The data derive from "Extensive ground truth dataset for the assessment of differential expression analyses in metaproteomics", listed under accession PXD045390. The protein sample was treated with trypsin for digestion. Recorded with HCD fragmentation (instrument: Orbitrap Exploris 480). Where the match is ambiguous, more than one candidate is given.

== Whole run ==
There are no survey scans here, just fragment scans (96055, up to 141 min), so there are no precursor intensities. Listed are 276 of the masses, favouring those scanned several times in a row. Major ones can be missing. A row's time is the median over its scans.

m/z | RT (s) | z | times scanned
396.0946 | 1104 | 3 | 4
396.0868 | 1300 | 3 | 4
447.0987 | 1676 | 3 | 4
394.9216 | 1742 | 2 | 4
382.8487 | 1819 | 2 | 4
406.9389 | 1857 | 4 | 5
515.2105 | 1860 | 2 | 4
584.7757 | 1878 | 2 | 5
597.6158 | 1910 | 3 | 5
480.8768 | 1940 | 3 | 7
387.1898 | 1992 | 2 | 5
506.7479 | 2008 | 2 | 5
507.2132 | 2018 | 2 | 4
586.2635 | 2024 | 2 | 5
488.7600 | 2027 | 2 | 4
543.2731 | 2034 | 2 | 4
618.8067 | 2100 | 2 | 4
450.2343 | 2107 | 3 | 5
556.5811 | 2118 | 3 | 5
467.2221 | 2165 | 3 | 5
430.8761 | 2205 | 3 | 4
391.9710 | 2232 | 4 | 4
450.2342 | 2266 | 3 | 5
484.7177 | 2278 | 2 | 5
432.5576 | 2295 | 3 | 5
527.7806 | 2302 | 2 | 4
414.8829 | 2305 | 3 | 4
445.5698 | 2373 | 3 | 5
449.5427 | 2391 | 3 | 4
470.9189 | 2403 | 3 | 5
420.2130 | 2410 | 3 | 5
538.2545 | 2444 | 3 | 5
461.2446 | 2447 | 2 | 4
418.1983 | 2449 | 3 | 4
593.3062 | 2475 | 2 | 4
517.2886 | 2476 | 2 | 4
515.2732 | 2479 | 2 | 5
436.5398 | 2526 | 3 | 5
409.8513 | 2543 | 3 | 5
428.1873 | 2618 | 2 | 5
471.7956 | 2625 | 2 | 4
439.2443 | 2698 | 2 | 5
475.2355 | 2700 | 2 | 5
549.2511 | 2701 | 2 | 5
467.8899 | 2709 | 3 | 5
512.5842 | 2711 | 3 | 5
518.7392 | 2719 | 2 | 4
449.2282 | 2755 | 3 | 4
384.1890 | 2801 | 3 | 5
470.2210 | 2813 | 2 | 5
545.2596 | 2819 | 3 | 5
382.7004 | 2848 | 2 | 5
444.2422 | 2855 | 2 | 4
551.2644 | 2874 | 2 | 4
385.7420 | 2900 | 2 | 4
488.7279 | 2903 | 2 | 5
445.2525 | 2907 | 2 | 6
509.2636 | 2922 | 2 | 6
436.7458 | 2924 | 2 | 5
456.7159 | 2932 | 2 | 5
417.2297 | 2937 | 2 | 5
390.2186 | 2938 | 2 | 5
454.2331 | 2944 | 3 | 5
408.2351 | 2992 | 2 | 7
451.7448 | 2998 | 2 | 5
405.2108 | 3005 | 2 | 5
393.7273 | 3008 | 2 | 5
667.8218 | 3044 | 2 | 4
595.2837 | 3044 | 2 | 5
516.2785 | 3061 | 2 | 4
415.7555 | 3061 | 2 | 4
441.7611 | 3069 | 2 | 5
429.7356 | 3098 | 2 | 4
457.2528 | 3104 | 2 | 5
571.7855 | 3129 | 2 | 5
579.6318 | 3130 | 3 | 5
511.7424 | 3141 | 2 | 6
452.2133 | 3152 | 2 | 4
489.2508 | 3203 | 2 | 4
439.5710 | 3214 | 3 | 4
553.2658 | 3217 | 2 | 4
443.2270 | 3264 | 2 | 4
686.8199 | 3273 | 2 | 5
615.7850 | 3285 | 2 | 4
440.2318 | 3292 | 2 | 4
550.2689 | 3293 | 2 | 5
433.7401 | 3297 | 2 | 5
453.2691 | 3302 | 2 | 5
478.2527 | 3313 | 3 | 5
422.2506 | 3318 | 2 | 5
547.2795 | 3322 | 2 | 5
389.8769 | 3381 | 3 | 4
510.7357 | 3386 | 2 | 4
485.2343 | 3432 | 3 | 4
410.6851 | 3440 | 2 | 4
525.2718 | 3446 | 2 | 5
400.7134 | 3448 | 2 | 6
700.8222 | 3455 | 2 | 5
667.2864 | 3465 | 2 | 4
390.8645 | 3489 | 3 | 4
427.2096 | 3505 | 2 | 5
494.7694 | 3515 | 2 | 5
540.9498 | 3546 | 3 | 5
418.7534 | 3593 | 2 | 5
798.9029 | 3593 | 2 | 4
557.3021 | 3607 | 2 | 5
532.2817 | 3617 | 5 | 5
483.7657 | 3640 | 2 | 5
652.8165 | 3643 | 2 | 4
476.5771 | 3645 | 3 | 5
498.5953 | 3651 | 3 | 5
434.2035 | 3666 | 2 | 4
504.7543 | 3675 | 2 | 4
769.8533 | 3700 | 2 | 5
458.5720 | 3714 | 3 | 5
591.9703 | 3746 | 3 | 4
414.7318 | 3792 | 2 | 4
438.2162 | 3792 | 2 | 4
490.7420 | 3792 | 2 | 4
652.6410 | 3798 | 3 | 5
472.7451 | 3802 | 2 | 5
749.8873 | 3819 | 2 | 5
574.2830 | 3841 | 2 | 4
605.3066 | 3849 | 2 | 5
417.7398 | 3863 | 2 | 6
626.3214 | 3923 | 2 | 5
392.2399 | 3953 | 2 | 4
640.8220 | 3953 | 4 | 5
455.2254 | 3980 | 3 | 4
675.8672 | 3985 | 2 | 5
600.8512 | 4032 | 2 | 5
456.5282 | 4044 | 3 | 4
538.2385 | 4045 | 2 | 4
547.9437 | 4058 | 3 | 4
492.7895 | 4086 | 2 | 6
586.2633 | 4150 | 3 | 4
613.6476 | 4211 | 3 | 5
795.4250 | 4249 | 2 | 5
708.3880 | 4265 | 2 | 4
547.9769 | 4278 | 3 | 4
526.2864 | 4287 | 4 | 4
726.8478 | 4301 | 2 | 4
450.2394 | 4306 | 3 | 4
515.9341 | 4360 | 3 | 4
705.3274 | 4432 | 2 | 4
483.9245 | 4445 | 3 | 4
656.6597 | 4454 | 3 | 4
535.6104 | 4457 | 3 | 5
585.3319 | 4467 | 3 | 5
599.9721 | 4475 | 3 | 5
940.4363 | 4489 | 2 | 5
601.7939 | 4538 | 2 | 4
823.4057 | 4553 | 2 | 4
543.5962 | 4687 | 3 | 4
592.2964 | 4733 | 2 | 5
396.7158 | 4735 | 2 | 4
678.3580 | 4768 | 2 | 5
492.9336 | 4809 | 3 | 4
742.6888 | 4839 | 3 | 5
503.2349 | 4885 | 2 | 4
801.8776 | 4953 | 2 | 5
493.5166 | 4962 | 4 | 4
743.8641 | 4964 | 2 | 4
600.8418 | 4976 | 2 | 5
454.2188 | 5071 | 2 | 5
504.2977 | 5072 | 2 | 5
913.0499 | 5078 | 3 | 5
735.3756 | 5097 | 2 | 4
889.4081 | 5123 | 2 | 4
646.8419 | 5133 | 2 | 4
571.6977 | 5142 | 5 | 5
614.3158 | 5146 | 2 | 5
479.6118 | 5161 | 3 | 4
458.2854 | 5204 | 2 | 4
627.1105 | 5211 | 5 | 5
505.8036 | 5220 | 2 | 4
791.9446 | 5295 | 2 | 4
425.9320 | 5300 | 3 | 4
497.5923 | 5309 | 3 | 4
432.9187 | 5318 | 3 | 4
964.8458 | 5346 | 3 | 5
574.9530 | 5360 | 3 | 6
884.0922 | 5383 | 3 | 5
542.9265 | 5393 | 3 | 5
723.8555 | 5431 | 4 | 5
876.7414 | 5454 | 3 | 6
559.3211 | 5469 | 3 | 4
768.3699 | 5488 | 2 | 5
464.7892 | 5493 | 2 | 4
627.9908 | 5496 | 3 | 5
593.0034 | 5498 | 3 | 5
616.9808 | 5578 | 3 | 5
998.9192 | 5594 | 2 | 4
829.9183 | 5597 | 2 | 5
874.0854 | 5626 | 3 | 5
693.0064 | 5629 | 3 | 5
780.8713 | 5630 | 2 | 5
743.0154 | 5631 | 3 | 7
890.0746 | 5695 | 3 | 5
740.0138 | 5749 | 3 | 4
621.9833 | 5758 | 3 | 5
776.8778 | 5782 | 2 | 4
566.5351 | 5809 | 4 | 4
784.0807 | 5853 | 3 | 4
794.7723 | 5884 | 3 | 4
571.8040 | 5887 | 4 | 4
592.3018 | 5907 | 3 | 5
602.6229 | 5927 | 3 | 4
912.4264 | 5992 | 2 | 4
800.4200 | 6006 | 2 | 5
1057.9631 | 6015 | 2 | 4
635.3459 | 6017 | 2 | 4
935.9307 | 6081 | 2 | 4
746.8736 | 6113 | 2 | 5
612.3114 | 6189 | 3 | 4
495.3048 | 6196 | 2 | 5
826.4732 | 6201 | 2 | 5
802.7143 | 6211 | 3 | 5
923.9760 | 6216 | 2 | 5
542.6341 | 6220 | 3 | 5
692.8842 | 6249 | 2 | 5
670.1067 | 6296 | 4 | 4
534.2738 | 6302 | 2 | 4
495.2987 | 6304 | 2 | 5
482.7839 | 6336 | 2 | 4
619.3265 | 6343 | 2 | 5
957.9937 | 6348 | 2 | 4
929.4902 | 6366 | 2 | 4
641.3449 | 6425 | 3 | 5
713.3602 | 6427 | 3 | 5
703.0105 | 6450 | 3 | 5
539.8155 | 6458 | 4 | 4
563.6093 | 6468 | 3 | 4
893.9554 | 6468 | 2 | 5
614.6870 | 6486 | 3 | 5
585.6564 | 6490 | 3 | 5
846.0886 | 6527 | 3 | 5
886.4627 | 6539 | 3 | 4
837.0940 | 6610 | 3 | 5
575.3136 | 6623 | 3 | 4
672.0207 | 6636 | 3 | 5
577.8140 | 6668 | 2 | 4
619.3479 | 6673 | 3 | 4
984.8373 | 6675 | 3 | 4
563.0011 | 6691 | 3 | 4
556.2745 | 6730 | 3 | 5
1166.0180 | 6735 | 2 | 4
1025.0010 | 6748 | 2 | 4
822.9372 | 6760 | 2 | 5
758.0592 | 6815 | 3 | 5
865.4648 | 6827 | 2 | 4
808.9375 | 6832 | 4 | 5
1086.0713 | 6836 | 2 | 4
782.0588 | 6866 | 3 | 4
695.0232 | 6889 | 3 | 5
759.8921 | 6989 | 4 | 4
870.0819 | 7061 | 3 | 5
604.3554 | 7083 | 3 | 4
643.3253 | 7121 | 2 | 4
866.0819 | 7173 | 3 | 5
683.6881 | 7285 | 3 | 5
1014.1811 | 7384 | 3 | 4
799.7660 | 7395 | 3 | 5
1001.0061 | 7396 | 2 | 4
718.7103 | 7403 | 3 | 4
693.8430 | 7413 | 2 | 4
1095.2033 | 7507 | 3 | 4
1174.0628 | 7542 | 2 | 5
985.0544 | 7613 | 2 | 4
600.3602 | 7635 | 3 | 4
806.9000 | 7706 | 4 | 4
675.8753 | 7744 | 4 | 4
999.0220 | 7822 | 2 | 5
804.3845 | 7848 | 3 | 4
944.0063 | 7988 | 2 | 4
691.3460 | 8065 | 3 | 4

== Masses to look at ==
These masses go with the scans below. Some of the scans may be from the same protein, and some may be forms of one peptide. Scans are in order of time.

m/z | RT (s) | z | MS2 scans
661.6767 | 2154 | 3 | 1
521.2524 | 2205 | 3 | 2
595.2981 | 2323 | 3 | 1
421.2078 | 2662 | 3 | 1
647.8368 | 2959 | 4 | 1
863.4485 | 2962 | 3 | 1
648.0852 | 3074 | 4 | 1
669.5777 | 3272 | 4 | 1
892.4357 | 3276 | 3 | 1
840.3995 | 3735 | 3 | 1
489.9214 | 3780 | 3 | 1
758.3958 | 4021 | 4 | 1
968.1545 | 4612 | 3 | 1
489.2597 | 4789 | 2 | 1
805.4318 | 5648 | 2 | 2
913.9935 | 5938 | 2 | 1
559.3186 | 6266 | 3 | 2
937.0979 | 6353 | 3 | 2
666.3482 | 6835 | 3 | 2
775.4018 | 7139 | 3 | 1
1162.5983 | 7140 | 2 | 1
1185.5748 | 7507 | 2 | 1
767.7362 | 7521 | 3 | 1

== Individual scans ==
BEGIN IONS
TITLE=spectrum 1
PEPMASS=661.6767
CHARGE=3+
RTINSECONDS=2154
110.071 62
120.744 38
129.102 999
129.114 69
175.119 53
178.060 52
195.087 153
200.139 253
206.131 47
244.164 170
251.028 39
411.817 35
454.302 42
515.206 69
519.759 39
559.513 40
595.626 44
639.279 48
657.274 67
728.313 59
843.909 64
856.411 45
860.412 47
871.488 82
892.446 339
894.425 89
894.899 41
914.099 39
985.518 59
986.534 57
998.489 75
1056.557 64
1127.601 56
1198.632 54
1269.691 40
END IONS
Putative peptide: AKPSNSEAAAANSSDKPLPK
Estimated probability: 99%
Competing matches: n/a
From: TolA outer membrane protein (tolA, Q1MC71, Rhizobium johnstonii)
Assigned peaks: y(1)-H2O (129.102), y(18)++ (892.446), b(2) (200.139), y(2) (244.164), y(8) (871.488), b(11) (998.489), internal-PSNSE (515.206), y(17)++ (843.909), y(10) (1056.557), y(9) (985.518), y(11) (1127.601), y(12) (1198.632), b(9) (856.411), y(4) (454.302), y(13) (1269.691)

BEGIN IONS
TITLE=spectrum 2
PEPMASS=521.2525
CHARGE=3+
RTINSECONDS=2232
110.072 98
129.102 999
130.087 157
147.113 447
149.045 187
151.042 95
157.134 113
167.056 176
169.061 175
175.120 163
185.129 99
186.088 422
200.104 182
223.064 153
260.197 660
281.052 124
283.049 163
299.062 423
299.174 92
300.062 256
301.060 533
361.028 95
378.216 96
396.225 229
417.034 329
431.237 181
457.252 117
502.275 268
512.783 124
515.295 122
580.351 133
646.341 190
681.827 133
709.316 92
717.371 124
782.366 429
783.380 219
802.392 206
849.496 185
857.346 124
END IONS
Putative peptide: no reliable match

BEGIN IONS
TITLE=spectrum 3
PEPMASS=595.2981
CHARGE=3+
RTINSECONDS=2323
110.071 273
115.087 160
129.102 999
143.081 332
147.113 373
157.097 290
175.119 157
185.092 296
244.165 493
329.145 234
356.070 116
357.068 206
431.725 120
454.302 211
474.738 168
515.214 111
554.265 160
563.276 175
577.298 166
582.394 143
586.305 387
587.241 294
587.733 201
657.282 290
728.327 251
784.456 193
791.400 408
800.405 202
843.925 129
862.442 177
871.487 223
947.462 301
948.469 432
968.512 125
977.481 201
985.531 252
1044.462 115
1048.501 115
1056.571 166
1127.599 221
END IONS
Compared with scan 1, the neutral mass is about 199.14 Da lighter. Recurring here: that scan's y(2), y(4), y(8), y(9), y(10), y(11) and y(17)++. Shifted by that mass: that scan's b(9) to 657.282 (b(7) here).
Putative peptide: PSNSEAAAANSSDKPLPK
Estimated probability: 99%
Competing matches: n/a
From: TolA outer membrane protein (tolA, Q1MC71, Rhizobium johnstonii)
Assigned peaks: y(1)-H2O (129.102), y(2) (244.165), y(16)-H2O++ (791.400), y(1) (147.113), internal-AA (143.081), b(2) (185.092), b(7) (657.282), a(2) (157.097), y(9) (985.531), b(8) (728.327), y(8) (871.487), y(11) (1127.599), y(4) (454.302), y(16)++ (800.405), y(7) (784.456), y(10) (1056.571), internal-AA-CO (115.087), y(5) (582.394), y(17)++ (843.925), y(9)-NH3 (968.512), b(5) (515.214)

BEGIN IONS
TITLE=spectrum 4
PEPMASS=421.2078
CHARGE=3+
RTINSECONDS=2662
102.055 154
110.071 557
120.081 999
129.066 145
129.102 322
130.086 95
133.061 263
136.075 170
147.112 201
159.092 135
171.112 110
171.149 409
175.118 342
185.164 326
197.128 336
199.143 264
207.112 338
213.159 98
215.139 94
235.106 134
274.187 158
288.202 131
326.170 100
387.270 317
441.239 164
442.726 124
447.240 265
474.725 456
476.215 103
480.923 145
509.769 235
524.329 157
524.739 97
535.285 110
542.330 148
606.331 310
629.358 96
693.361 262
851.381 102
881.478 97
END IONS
Putative peptide: DQHGNWHVLR
Estimated probability: 90%
Competing matches: n/a
From: Transmembrane protein (RL3580, Q1MDA8, Rhizobium johnstonii)
Assigned peaks: imm. H (110.071), y(1) (175.118), y(3) (387.270), y(8)++ (509.769), y(7)++ (441.239), y(4) (524.329), imm. W (159.092), y(2) (288.202), y(7) (881.478)

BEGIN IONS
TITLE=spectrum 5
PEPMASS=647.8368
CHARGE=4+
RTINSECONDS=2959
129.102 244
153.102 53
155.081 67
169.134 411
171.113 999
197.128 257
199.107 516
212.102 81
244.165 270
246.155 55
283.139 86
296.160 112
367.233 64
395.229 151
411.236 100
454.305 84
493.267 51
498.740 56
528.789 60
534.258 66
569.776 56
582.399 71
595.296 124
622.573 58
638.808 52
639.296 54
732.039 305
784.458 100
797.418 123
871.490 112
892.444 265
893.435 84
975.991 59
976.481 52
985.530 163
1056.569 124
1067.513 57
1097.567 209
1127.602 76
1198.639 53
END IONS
Relative to scan 1, this peptide measures about 605.31 Da heavier. The peaks in common include scan 1's y(2), y(4), y(8), y(9), y(10), y(11), y(12) and y(18)++.
Putative peptide: TPPVPNAKPSNSEAAAANSSDKPLPK
Estimated probability: 99%
Competing matches: n/a
From: TolA outer membrane protein (tolA, Q1MC71, Rhizobium johnstonii)
Assigned peaks: a(2) (171.113), b(2) (199.107), internal-PV-CO (169.134), y(22)+++ (732.039), y(2) (244.165), y(18)++ (892.444), internal-PV (197.128), y(1)-H2O (129.102), y(22)++ (1097.567), y(9) (985.530), b(4) (395.229), y(18)+++ (595.296), y(10) (1056.569), y(24)+++ (797.418), y(8) (871.490), b(3) (296.160), y(7) (784.458), internal-PNAK (411.236), internal-PNA (283.139), y(4) (454.305), internal-PN (212.102), y(11) (1127.602), y(5) (582.399), a(4) (367.233), y(10)++ (528.789), y(25)++++ (622.573), y(12) (1198.639), y(9)++ (493.267)

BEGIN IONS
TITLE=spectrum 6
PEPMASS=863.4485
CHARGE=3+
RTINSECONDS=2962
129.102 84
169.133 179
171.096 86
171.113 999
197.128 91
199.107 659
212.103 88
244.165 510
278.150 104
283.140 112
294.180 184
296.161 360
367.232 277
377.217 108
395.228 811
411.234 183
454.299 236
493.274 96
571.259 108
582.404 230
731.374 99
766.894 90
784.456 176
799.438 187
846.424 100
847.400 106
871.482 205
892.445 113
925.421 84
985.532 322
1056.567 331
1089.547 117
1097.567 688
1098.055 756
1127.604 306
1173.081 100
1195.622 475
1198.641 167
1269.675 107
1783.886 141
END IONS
The same neutral mass as scan 5, at another charge and at about the same time. Shared peaks include that scan's y(8), y(9), y(9)++, y(10), y(11), y(12), y(18)++ and y(22)++.
Putative peptide: TPPVPNAKPSNSEAAAANSSDKPLPK
Estimated probability: 99%
Competing matches: n/a
From: TolA outer membrane protein (tolA, Q1MC71, Rhizobium johnstonii)
Assigned peaks: a(2) (171.113), b(4) (395.228), y(22)++ (1097.567), b(2) (199.107), y(2) (244.165), y(24)++ (1195.622), b(3) (296.161), y(10) (1056.567), y(9) (985.532), y(11) (1127.604), a(4) (367.232), y(4) (454.299), y(5) (582.404), y(8) (871.482), internal-PPV (294.180), internal-PNAK (411.234), internal-PV-CO (169.133), y(7) (784.456), y(12) (1198.641), y(18) (1783.886), y(18)++ (892.445), internal-PNA (283.140), b(4)-H2O (377.217), y(13) (1269.675), b(3)-H2O (278.150), b(24)++ (1173.081), b(15)++ (731.374), y(9)++ (493.274), internal-PV (197.128), b(16)++ (766.894), internal-PN (212.103), y(1)-H2O (129.102)

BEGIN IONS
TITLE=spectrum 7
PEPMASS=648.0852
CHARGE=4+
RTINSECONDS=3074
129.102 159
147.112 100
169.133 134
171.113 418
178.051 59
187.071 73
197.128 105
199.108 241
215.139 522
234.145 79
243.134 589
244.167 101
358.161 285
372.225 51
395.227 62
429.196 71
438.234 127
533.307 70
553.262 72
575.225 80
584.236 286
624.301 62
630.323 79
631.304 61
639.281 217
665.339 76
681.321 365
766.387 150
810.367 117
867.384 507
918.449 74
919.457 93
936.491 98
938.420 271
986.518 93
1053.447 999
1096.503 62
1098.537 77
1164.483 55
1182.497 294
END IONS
Putative peptide: TPPVPNAKPSNSEAAAAN[Deamidated]SSDKPLPK
Estimated probability: 40%
Competing matches: TPPVPN[Deamidated]AKPSNSEAAAANSSDKPLPK, 5%; TPPVPNAKPSN[Deamidated]SEAAAANSSDKPLPK, 5%
The fragments leave the site open.
From: TolA outer membrane protein (tolA, Q1MC71, Rhizobium johnstonii), if the peptide is right
Assigned peaks, taking the likeliest candidate: a(2) (171.113), b(2) (199.108), y(1)-H2O (129.102), y(2) (244.167), y(1) (147.112), y(9) (986.518), b(4) (395.227)

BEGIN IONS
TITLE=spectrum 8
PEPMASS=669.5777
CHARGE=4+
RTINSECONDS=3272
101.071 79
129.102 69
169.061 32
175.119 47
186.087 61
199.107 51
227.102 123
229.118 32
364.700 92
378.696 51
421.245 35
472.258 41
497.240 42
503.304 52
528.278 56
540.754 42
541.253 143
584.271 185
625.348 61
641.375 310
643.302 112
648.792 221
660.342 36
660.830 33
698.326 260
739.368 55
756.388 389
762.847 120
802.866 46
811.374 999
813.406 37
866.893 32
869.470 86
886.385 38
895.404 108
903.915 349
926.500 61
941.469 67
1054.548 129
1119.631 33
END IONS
Putative peptide: LDKDGNIIGQPEVESSGGSSSDATRR
Estimated probability: 99%
Competing matches: n/a
From: TolA outer membrane protein (tolA, Q1MC71, Rhizobium johnstonii)
Assigned peaks: y(16)++ (811.374), b(7) (756.388), y(18)++ (903.915), y(14)++ (698.326), y(13)++ (648.792), y(12)++ (584.271), y(16)+++ (541.253), b(10) (1054.548), internal-PE (227.102), y(15)++ (762.847), b(6) (643.302), y(18)-NH3++ (895.404), b(8) (869.470), imm. Q (101.071), internal-GQ (186.087), b(9) (926.500), b(7)-NH3 (739.368), y(4) (503.304), b(7)++ (378.696), internal-PE-CO (199.107), y(1) (175.119), y(16)-NH3++ (802.866), y(11)++ (540.754), y(10)++ (497.240), y(17)-NH3++ (866.893), b(2) (229.118)

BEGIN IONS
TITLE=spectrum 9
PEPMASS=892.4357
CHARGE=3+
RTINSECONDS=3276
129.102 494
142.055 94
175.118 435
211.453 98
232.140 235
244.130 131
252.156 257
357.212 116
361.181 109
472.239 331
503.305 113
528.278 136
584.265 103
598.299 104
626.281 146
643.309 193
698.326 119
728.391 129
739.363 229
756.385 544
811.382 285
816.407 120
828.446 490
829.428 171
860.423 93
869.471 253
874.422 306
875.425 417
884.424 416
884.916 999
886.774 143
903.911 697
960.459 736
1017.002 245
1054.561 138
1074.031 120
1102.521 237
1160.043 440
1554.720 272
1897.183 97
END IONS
Same neutral mass as scan 8, in a different charge state and at about the same time. Recurring here: scan 8's b(8), b(10), y(1), y(4), y(12)++, y(14)++, y(16)++ and y(18)++.
Putative peptide: LDKDGNIIGQPEVESSGGSSSDATRR
Estimated probability: 90%
Competing matches: n/a
From: TolA outer membrane protein (tolA, Q1MC71, Rhizobium johnstonii)
Assigned peaks: y(19)++ (960.459), y(18)++ (903.911), b(7) (756.385), y(23)++ (1160.043), y(1) (175.118), b(4) (472.239), y(16)++ (811.382), y(4)++ (252.156), b(8) (869.471), y(20)++ (1017.002), y(22)++ (1102.521), b(7)-NH3 (739.363), b(6) (643.309), b(6)-NH3 (626.281), precursor-NH3+++ (886.774), b(10) (1054.561), internal-DK (244.130), a(7) (728.391), y(21)++ (1074.031), y(14)++ (698.326), b(3) (357.212), y(4) (503.305), y(12)++ (584.265)

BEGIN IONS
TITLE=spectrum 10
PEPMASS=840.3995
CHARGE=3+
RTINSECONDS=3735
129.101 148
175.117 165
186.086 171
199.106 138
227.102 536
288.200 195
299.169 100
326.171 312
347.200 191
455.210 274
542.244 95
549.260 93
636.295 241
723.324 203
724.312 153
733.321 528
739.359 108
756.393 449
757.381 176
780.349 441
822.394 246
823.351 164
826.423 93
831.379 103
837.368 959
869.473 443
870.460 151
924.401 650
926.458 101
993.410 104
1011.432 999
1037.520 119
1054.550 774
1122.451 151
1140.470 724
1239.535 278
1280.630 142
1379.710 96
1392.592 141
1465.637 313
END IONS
Relative to scan 8, this peptide measures about 156.11 Da lighter. Shared peaks include that scan's b(7), b(8), b(10) and y(1). Shifted by that mass, divided by the ion's charge: scan 8's y(4) to 347.200 (y(3) here), y(16)++ to 733.321 (y(15)++ here).
Putative peptide: LDKDGNIIGQPEVESSGGSSSDATR
Estimated probability: 99%
Competing matches: n/a
From: TolA outer membrane protein (tolA, Q1MC71, Rhizobium johnstonii)
Assigned peaks: y(11) (1011.432), y(9) (837.368), b(10) (1054.550), y(12) (1140.470), y(10) (924.401), internal-PE (227.102), y(15)++ (733.321), b(7) (756.393), b(8) (869.473), y(8) (780.349), y(15) (1465.637), internal-PEV (326.171), y(13) (1239.535), b(4)-NH3 (455.210), y(6) (636.295), y(7) (723.324), y(3) (347.200), internal-GQ (186.086), y(1) (175.117), y(15)-H2O++ (724.312), y(12)-H2O (1122.451), b(12) (1280.630), internal-PE-CO (199.106), b(10)-NH3 (1037.520), b(7)-NH3 (739.359), y(11)-H2O (993.410), internal-IGQ (299.169), b(13) (1379.710), internal-PEVES (542.244), y(5) (549.260)

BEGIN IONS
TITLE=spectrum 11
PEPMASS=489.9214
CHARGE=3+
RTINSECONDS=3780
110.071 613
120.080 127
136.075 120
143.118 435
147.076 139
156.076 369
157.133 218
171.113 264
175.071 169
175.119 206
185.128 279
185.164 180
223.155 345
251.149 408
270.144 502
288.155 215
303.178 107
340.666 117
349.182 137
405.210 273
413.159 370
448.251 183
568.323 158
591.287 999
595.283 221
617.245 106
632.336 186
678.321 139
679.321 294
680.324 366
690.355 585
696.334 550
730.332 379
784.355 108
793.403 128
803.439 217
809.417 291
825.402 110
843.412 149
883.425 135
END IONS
Putative peptide: AGTEIIVDHDELR
Estimated probability: 75%
Competing matches: n/a
From: Kinase (RL3813, Q1MCM7, Rhizobium johnstonii), if the peptide is right
Assigned peaks: imm. H (110.071), y(12)-NH3++ (690.355), y(1) (175.119), y(7) (883.425), y(6) (784.355)
Likely co-fragmented peptide: GLLTM[Oxidation]VSSR/2 at m/z 490.27, with b(2) (171.113), y(3) (349.182), y(4) (448.251), y(5) (595.283), y(6) (696.334), y(7) (809.417)

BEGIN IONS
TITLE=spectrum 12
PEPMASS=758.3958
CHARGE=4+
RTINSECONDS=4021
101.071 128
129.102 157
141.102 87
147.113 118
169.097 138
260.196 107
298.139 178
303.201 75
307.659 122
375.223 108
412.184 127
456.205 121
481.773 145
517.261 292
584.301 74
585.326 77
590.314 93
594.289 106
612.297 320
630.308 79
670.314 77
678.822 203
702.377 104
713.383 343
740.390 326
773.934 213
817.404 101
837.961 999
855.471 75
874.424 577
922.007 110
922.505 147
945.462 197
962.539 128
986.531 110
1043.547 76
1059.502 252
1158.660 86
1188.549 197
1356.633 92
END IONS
Putative peptide: KETSAPVPTTRPPIAQPAENAGDNNVDLK
Estimated probability: 99%
Competing matches: n/a
From: TolA outer membrane protein (tolA, Q1MC71, Rhizobium johnstonii)
Assigned peaks: b(16)++ (837.961), y(8) (874.424), b(7) (713.383), b(5) (517.261), y(10) (1059.502), b(15)++ (773.934), y(13)++ (678.822), y(9) (945.462), y(11) (1188.549), internal-PAE (298.139), y(1)-H2O (129.102), b(18)++ isotope (922.505), internal-AP (169.097), imm. Q (101.071), internal-PAEN (412.184), b(6)++ (307.659), y(1) (147.113), b(19)++ (986.531), b(18)++ (922.007), y(3) (375.223), y(2) (260.196), y(6) (702.377), y(7) (817.404), y(13) (1356.633), internal-AP-CO (141.102), y(13)-NH3++ (670.314), b(20)++ (1043.547)

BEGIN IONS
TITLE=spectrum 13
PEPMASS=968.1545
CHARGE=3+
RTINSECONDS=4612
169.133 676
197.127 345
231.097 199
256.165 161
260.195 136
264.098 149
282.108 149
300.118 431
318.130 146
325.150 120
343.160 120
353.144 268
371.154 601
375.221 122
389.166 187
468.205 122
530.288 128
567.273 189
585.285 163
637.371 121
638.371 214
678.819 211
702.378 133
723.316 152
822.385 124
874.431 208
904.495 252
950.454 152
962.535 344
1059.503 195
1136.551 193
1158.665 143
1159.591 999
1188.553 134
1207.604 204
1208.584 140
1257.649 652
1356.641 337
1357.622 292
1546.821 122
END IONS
Against scan 12, this peptide measures about 128.11 Da lighter. The peaks in common include that scan's y(2), y(3), y(6), y(8), y(10), y(11), y(13) and y(13)++.
Putative peptide: ETSAPVPTTRPPIAQPAENAGDNNVDLK
Estimated probability: 90%
Competing matches: n/a
From: TolA outer membrane protein (tolA, Q1MC71, Rhizobium johnstonii)
Assigned peaks: y(22)++ (1159.591), internal-PV-CO (169.133), y(24)++ (1257.649), b(4)-H2O (371.154), b(3)-H2O (300.118), internal-PV (197.127), y(13) (1356.641), y(13)++ (678.819), y(8) (874.431), b(2) (231.097), y(10) (1059.503), b(6)-H2O (567.273), b(4) (389.166), b(6) (585.285), b(3) (318.130), y(2) (260.195), y(11) (1188.553), y(6) (702.378), b(5)-H2O (468.205), b(15) (1546.821), y(3) (375.221)

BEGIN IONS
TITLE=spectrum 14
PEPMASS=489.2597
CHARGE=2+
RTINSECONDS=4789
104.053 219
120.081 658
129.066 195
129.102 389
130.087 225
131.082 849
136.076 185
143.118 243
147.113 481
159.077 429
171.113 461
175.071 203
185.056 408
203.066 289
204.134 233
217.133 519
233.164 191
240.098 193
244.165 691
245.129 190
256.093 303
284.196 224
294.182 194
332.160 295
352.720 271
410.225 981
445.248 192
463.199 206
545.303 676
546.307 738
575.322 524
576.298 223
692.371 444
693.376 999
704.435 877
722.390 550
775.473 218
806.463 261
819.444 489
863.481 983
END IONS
Putative peptide: SAPFSMLPK
Estimated probability: 90%
Competing matches: n/a
From: TolA outer membrane protein (tolA, Q1MC71, Rhizobium johnstonii)
Assigned peaks: y(7)++ (410.225), a(2) (131.082), y(2) (244.165), imm. F (120.081), y(6) (722.390), y(5) (575.322), y(7) (819.444), y(1) (147.113), b(2) (159.077), y(1)-H2O (129.102), internal-PFS (332.160), y(1)-NH3 (130.087), imm. M (104.053), internal-PFSM (463.199)

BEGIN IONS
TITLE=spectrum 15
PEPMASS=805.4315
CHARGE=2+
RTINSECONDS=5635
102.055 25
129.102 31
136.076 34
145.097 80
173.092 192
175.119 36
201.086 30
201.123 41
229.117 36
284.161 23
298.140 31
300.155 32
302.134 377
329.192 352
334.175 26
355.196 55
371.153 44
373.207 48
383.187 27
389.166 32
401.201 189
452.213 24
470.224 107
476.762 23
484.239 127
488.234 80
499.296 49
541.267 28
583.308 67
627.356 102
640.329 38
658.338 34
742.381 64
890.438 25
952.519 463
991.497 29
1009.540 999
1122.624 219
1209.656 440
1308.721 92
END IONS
Putative peptide: TAEVSIGPLDQGLPGR
Estimated probability: 80%
Competing matches: TAEVSLGPLDQGLPGR, 15%
Leucine and isoleucine cannot be told apart here.
From: Transmembrane protein (RL3580, Q1MDA8, Rhizobium johnstonii)
Assigned peaks, taking the likeliest candidate: y(10) (1009.540), y(9) (952.519), y(12) (1209.656), b(3) (302.134), y(3) (329.192), y(11) (1122.624), b(2) (173.092), b(4) (401.201), b(5)-H2O (470.224), y(6) (627.356), y(13) (1308.721), b(5) (488.234), a(2) (145.097), b(6)-H2O (583.308), y(7) (742.381), internal-SIGP (355.196), y(5) (499.296), a(4) (373.207), internal-SI (201.123), b(7)-H2O (640.329), y(1) (175.119), internal-EV (229.117), b(7) (658.338), internal-AEV (300.155), internal-AE (201.086), imm. E (102.055), y(9)++ (476.762)

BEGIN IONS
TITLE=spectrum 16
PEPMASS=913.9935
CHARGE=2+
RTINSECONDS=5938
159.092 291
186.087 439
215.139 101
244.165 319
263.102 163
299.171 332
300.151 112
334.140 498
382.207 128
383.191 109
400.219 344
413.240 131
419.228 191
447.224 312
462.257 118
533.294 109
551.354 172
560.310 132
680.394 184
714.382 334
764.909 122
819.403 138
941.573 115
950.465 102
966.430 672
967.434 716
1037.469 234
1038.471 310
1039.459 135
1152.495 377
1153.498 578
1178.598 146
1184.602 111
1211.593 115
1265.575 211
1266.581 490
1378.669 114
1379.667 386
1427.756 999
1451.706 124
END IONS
Putative peptide: ANLTPTC[Carbamidomethyl]QATLAEVLPK
Estimated probability: 90%
Competing matches: n/a
From: Cysteine rich repeat protein (RL3601, Q1MD87, Rhizobium johnstonii)
Assigned peaks: y(13) (1427.756), b(2) (186.087), b(4) (400.219), y(13)++ (714.382), b(3) (299.171), y(2) (244.165), internal-LTPT (413.240), b(4)-H2O (382.207), y(14)++ (764.909), y(9) (941.573), b(4)-NH3 (383.191)
Likely co-fragmented peptide: FDAILLDAPC[Carbamidomethyl]SSTGTTR/2 at m/z 912.94, with b(2) (263.102), b(3) (334.140), b(4) (447.224), b(5) (560.310), y(9) (966.430), y(10) (1037.469), y(11) (1152.495), y(12) (1265.575), y(13) (1378.669)

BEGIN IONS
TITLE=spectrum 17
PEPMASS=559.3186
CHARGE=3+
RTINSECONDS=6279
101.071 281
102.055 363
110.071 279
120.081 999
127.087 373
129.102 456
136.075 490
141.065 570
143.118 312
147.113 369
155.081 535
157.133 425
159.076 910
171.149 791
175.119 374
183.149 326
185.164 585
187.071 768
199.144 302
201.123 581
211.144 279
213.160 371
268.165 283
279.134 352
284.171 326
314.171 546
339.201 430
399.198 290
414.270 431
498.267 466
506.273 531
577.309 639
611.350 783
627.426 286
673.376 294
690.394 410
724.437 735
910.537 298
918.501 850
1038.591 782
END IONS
Putative peptide: GEGPLAIGASVLLVDHK
Estimated probability: 99%
Competing matches: n/a
From: Transmembrane protein (RL3580, Q1MDA8, Rhizobium johnstonii)
Assigned peaks: a(2) (159.076), y(5) (611.350), y(10) (1038.591), b(2) (187.071), y(6) (724.437), y(4) (498.267), y(1)-H2O (129.102), internal-GPLA (339.201), y(1) (147.113), imm. E (102.055), y(2) (284.171), y(8) (910.537), y(3) (399.198), internal-GPL (268.165), imm. H (110.071)

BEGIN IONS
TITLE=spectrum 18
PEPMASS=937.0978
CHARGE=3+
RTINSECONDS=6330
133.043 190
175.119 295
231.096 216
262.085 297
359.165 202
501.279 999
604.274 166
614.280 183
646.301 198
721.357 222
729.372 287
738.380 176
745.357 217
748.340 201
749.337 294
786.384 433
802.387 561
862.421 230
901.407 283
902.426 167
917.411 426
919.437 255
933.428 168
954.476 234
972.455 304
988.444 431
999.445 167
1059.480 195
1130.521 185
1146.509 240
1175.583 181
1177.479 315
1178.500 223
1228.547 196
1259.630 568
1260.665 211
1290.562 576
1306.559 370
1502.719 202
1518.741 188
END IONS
Putative peptide: no peptide assigned

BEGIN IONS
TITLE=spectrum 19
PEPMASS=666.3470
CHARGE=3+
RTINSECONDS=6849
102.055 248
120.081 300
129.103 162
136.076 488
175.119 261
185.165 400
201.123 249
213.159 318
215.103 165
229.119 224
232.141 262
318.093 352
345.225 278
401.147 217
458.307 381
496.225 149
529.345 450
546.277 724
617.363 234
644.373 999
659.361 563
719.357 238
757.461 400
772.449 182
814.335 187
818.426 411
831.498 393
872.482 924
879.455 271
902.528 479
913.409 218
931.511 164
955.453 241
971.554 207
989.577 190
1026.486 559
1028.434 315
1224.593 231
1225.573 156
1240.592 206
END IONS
Putative peptide: IVPHDETYAVDLDALLGR
Estimated probability: 65%
Competing matches: LVPHDETYAVDLDALLGR, 35%
Leucine and isoleucine cannot be told apart here.
From: Transmembrane protein (RL3580, Q1MDA8, Rhizobium johnstonii)
Assigned peaks, taking the likeliest candidate: y(6) (644.373), y(8) (872.482), b(9) (1026.486), imm. Y (136.076), y(5) (529.345), a(2) (185.165), y(7) (757.461), y(4) (458.307), b(2) (213.159), y(3) (345.225), y(2) (232.141), y(1) (175.119), internal-DL-CO (201.123), imm. E (102.055), b(8) (955.453), internal-DL (229.119), y(9) (971.554), b(11) (1240.592), internal-VD (215.103)

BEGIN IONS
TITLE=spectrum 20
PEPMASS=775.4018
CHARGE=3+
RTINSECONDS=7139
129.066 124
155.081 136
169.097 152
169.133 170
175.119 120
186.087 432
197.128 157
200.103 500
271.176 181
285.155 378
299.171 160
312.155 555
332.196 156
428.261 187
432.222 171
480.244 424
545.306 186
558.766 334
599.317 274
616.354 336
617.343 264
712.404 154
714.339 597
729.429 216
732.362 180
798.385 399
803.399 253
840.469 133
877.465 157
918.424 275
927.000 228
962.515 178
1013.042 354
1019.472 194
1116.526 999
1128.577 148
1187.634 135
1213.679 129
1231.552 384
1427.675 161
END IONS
Putative peptide: ANVFIAIPAPVDPTDADNQSLR
Estimated probability: 99%
Competing matches: n/a
From: Transmembrane protein (RL3580, Q1MDA8, Rhizobium johnstonii)
Assigned peaks: y(10) (1116.526), y(13)++ (714.339), internal-PVD (312.155), b(2) (186.087), internal-PAPVD (480.244), y(15)++ (798.385), y(11) (1231.552), b(3) (285.155), y(10)++ (558.766), y(8) (918.424), b(6)-NH3 (599.317), y(7) (803.399), b(7) (729.429), y(9) (1019.472), b(5) (545.306), y(2)-NH3 (271.176), y(6) (732.362), b(4) (432.222), internal-PV-CO (169.133), y(13) (1427.675), internal-PV (197.128), internal-FIA (332.196), b(7)-NH3 (712.404), internal-PA (169.097), y(1) (175.119)
Likely co-fragmented peptide: GAAVTAVQIDGVLHEFSSIPGVR/3 at m/z 775.08, with b(2) (129.066), b(3) (200.103), b(4) (299.171), y(4) (428.261), y(10) (1128.577)

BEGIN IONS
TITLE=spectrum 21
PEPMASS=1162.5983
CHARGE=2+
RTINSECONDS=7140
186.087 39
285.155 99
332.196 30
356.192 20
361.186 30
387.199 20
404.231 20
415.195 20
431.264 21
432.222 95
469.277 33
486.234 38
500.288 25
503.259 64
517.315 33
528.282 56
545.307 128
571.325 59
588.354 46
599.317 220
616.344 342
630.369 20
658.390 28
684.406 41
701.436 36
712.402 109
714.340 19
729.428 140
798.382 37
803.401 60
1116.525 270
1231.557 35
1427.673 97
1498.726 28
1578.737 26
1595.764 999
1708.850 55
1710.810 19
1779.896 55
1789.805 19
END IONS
Same neutral mass as scan 20, at another charge and at about the same time. Shared peaks include scan 20's b(5), b(7), y(7), y(10), y(11), y(13), y(13)++ and y(15)++.
Putative peptide: ANVFIAIPAPVDPTDADNQSLR
Estimated probability: 98%
Competing matches: n/a
From: Transmembrane protein (RL3580, Q1MDA8, Rhizobium johnstonii)
Assigned peaks: y(15) (1595.764), b(6) (616.344), y(10) (1116.525), b(6)-NH3 (599.317), b(7) (729.428), b(5) (545.307), b(7)-NH3 (712.402), b(3) (285.155), y(13) (1427.673), b(4) (432.222), y(7) (803.401), b(5)-NH3 (528.282), y(16) (1708.850), y(17) (1779.896), a(6) (588.354), b(2) (186.087), y(15)++ (798.382), a(7) (701.436), y(11) (1231.557), a(5) (517.315), internal-FIA (332.196), internal-NVF (361.186), y(15)-NH3 (1578.737), internal-VFIA (431.264), b(4)-NH3 (415.195), a(4) (404.231), y(13)++ (714.340)

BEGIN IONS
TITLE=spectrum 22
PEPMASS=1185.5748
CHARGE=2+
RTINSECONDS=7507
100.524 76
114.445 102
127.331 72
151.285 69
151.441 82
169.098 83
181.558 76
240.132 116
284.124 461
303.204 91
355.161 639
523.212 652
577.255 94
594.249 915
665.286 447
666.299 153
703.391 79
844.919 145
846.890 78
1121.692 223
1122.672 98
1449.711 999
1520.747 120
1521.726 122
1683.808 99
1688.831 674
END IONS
Putative peptide: NGIGAWSYPAFERAM[Oxidation]REGVSR
Estimated probability: 45%
Competing matches: n/a
From: Nicotinate dehydrogenase subunit B (nicB, A0A2K9ZHK8, Rhizobium leguminosarum), if the peptide is right
Assigned peaks: b(13) (1449.711), b(14) (1520.747), y(6) (703.391)

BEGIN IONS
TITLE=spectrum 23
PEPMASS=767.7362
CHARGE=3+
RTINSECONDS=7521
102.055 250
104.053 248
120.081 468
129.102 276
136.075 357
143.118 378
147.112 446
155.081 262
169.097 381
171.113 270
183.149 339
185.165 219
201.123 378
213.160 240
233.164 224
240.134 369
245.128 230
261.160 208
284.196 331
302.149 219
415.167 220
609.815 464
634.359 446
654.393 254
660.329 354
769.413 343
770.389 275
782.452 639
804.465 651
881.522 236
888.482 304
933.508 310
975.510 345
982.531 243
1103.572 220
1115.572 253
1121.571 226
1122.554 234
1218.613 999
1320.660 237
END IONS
Putative peptide: GLIEGNWLVTPGMEGLSGMVIK
Estimated probability: 90%
Competing matches: n/a
From: TolA outer membrane protein (tolA, Q1MC71, Rhizobium johnstonii)
Assigned peaks: y(12) (1218.613), y(8) (804.465), y(12)++ (609.815), y(1) (147.112), y(6) (634.359), internal-VT (201.123), a(2) (143.118), y(13)++ (660.329), b(3) (284.196), y(9) (933.508), y(1)-H2O (129.102), b(7) (770.389), b(2) (171.113), internal-PG (155.081), imm. E (102.055), imm. M (104.053), b(9) (982.531), internal-LV (213.160), y(11) (1121.571), y(11)-H2O (1103.572), internal-PGME (415.167), internal-LV-CO (185.165)

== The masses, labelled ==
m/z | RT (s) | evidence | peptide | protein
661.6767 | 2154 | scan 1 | AKPSNSEAAAANSSDKPLPK | tolA
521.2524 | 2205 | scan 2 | not assigned | -
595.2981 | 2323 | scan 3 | PSNSEAAAANSSDKPLPK | tolA
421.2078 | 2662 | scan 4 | DQHGNWHVLR | Transmembrane protein (Q1MDA8)
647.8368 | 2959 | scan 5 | TPPVPNAKPSNSEAAAANSSDKPLPK | tolA
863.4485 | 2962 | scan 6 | TPPVPNAKPSNSEAAAANSSDKPLPK | tolA
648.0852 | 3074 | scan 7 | TPPVPNAKPSNSEAAAAN[Deamidated]SSDKPLPK (only a guess) | tolA, if the peptide is right
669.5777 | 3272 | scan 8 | LDKDGNIIGQPEVESSGGSSSDATRR | tolA
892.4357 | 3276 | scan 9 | LDKDGNIIGQPEVESSGGSSSDATRR | tolA
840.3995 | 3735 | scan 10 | LDKDGNIIGQPEVESSGGSSSDATR | tolA
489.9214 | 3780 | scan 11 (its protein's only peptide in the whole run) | AGTEIIVDHDELR (uncertain) | Kinase (Q1MCM7), if the peptide is right (rests on one peptide)
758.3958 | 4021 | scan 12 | KETSAPVPTTRPPIAQPAENAGDNNVDLK | tolA
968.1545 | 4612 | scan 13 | ETSAPVPTTRPPIAQPAENAGDNNVDLK | tolA
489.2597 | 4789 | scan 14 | SAPFSMLPK | tolA
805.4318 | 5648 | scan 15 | TAEVSIGPLDQGLPGR (I or L uncertain) | Transmembrane protein (Q1MDA8)
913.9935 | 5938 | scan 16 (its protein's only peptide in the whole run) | ANLTPTC[Carbamidomethyl]QATLAEVLPK | Cysteine rich repeat protein (Q1MD87) (rests on one peptide)
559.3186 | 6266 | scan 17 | GEGPLAIGASVLLVDHK | Transmembrane protein (Q1MDA8)
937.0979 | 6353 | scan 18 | not assigned | -
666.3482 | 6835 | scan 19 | IVPHDETYAVDLDALLGR (I or L uncertain) | Transmembrane protein (Q1MDA8)
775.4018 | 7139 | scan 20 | ANVFIAIPAPVDPTDADNQSLR | Transmembrane protein (Q1MDA8)
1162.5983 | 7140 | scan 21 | ANVFIAIPAPVDPTDADNQSLR | Transmembrane protein (Q1MDA8)
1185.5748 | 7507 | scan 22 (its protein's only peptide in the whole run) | NGIGAWSYPAFERAM[Oxidation]REGVSR (only a guess) | nicB, if the peptide is right (rests on one peptide)
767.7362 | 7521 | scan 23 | GLIEGNWLVTPGMEGLSGMVIK | tolA

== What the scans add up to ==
- Scans 1, 3, 5, 6, 8, 9, 10, 12, 13, 14 and 23: 9 peptides of TolA outer membrane protein (tolA, Q1MC71, Rhizobium johnstonii). These scans cover residues 60-114, 287-308, 313-338 and 351-359 of its 379 residues. Scan 7 may belong here too.
- Scans 4, 15, 17, 19, 20 and 21: 5 peptides of Transmembrane protein (RL3580, Q1MDA8, Rhizobium johnstonii). These scans cover residues 121-154, 159-168 and 174-212 of its 215 residues.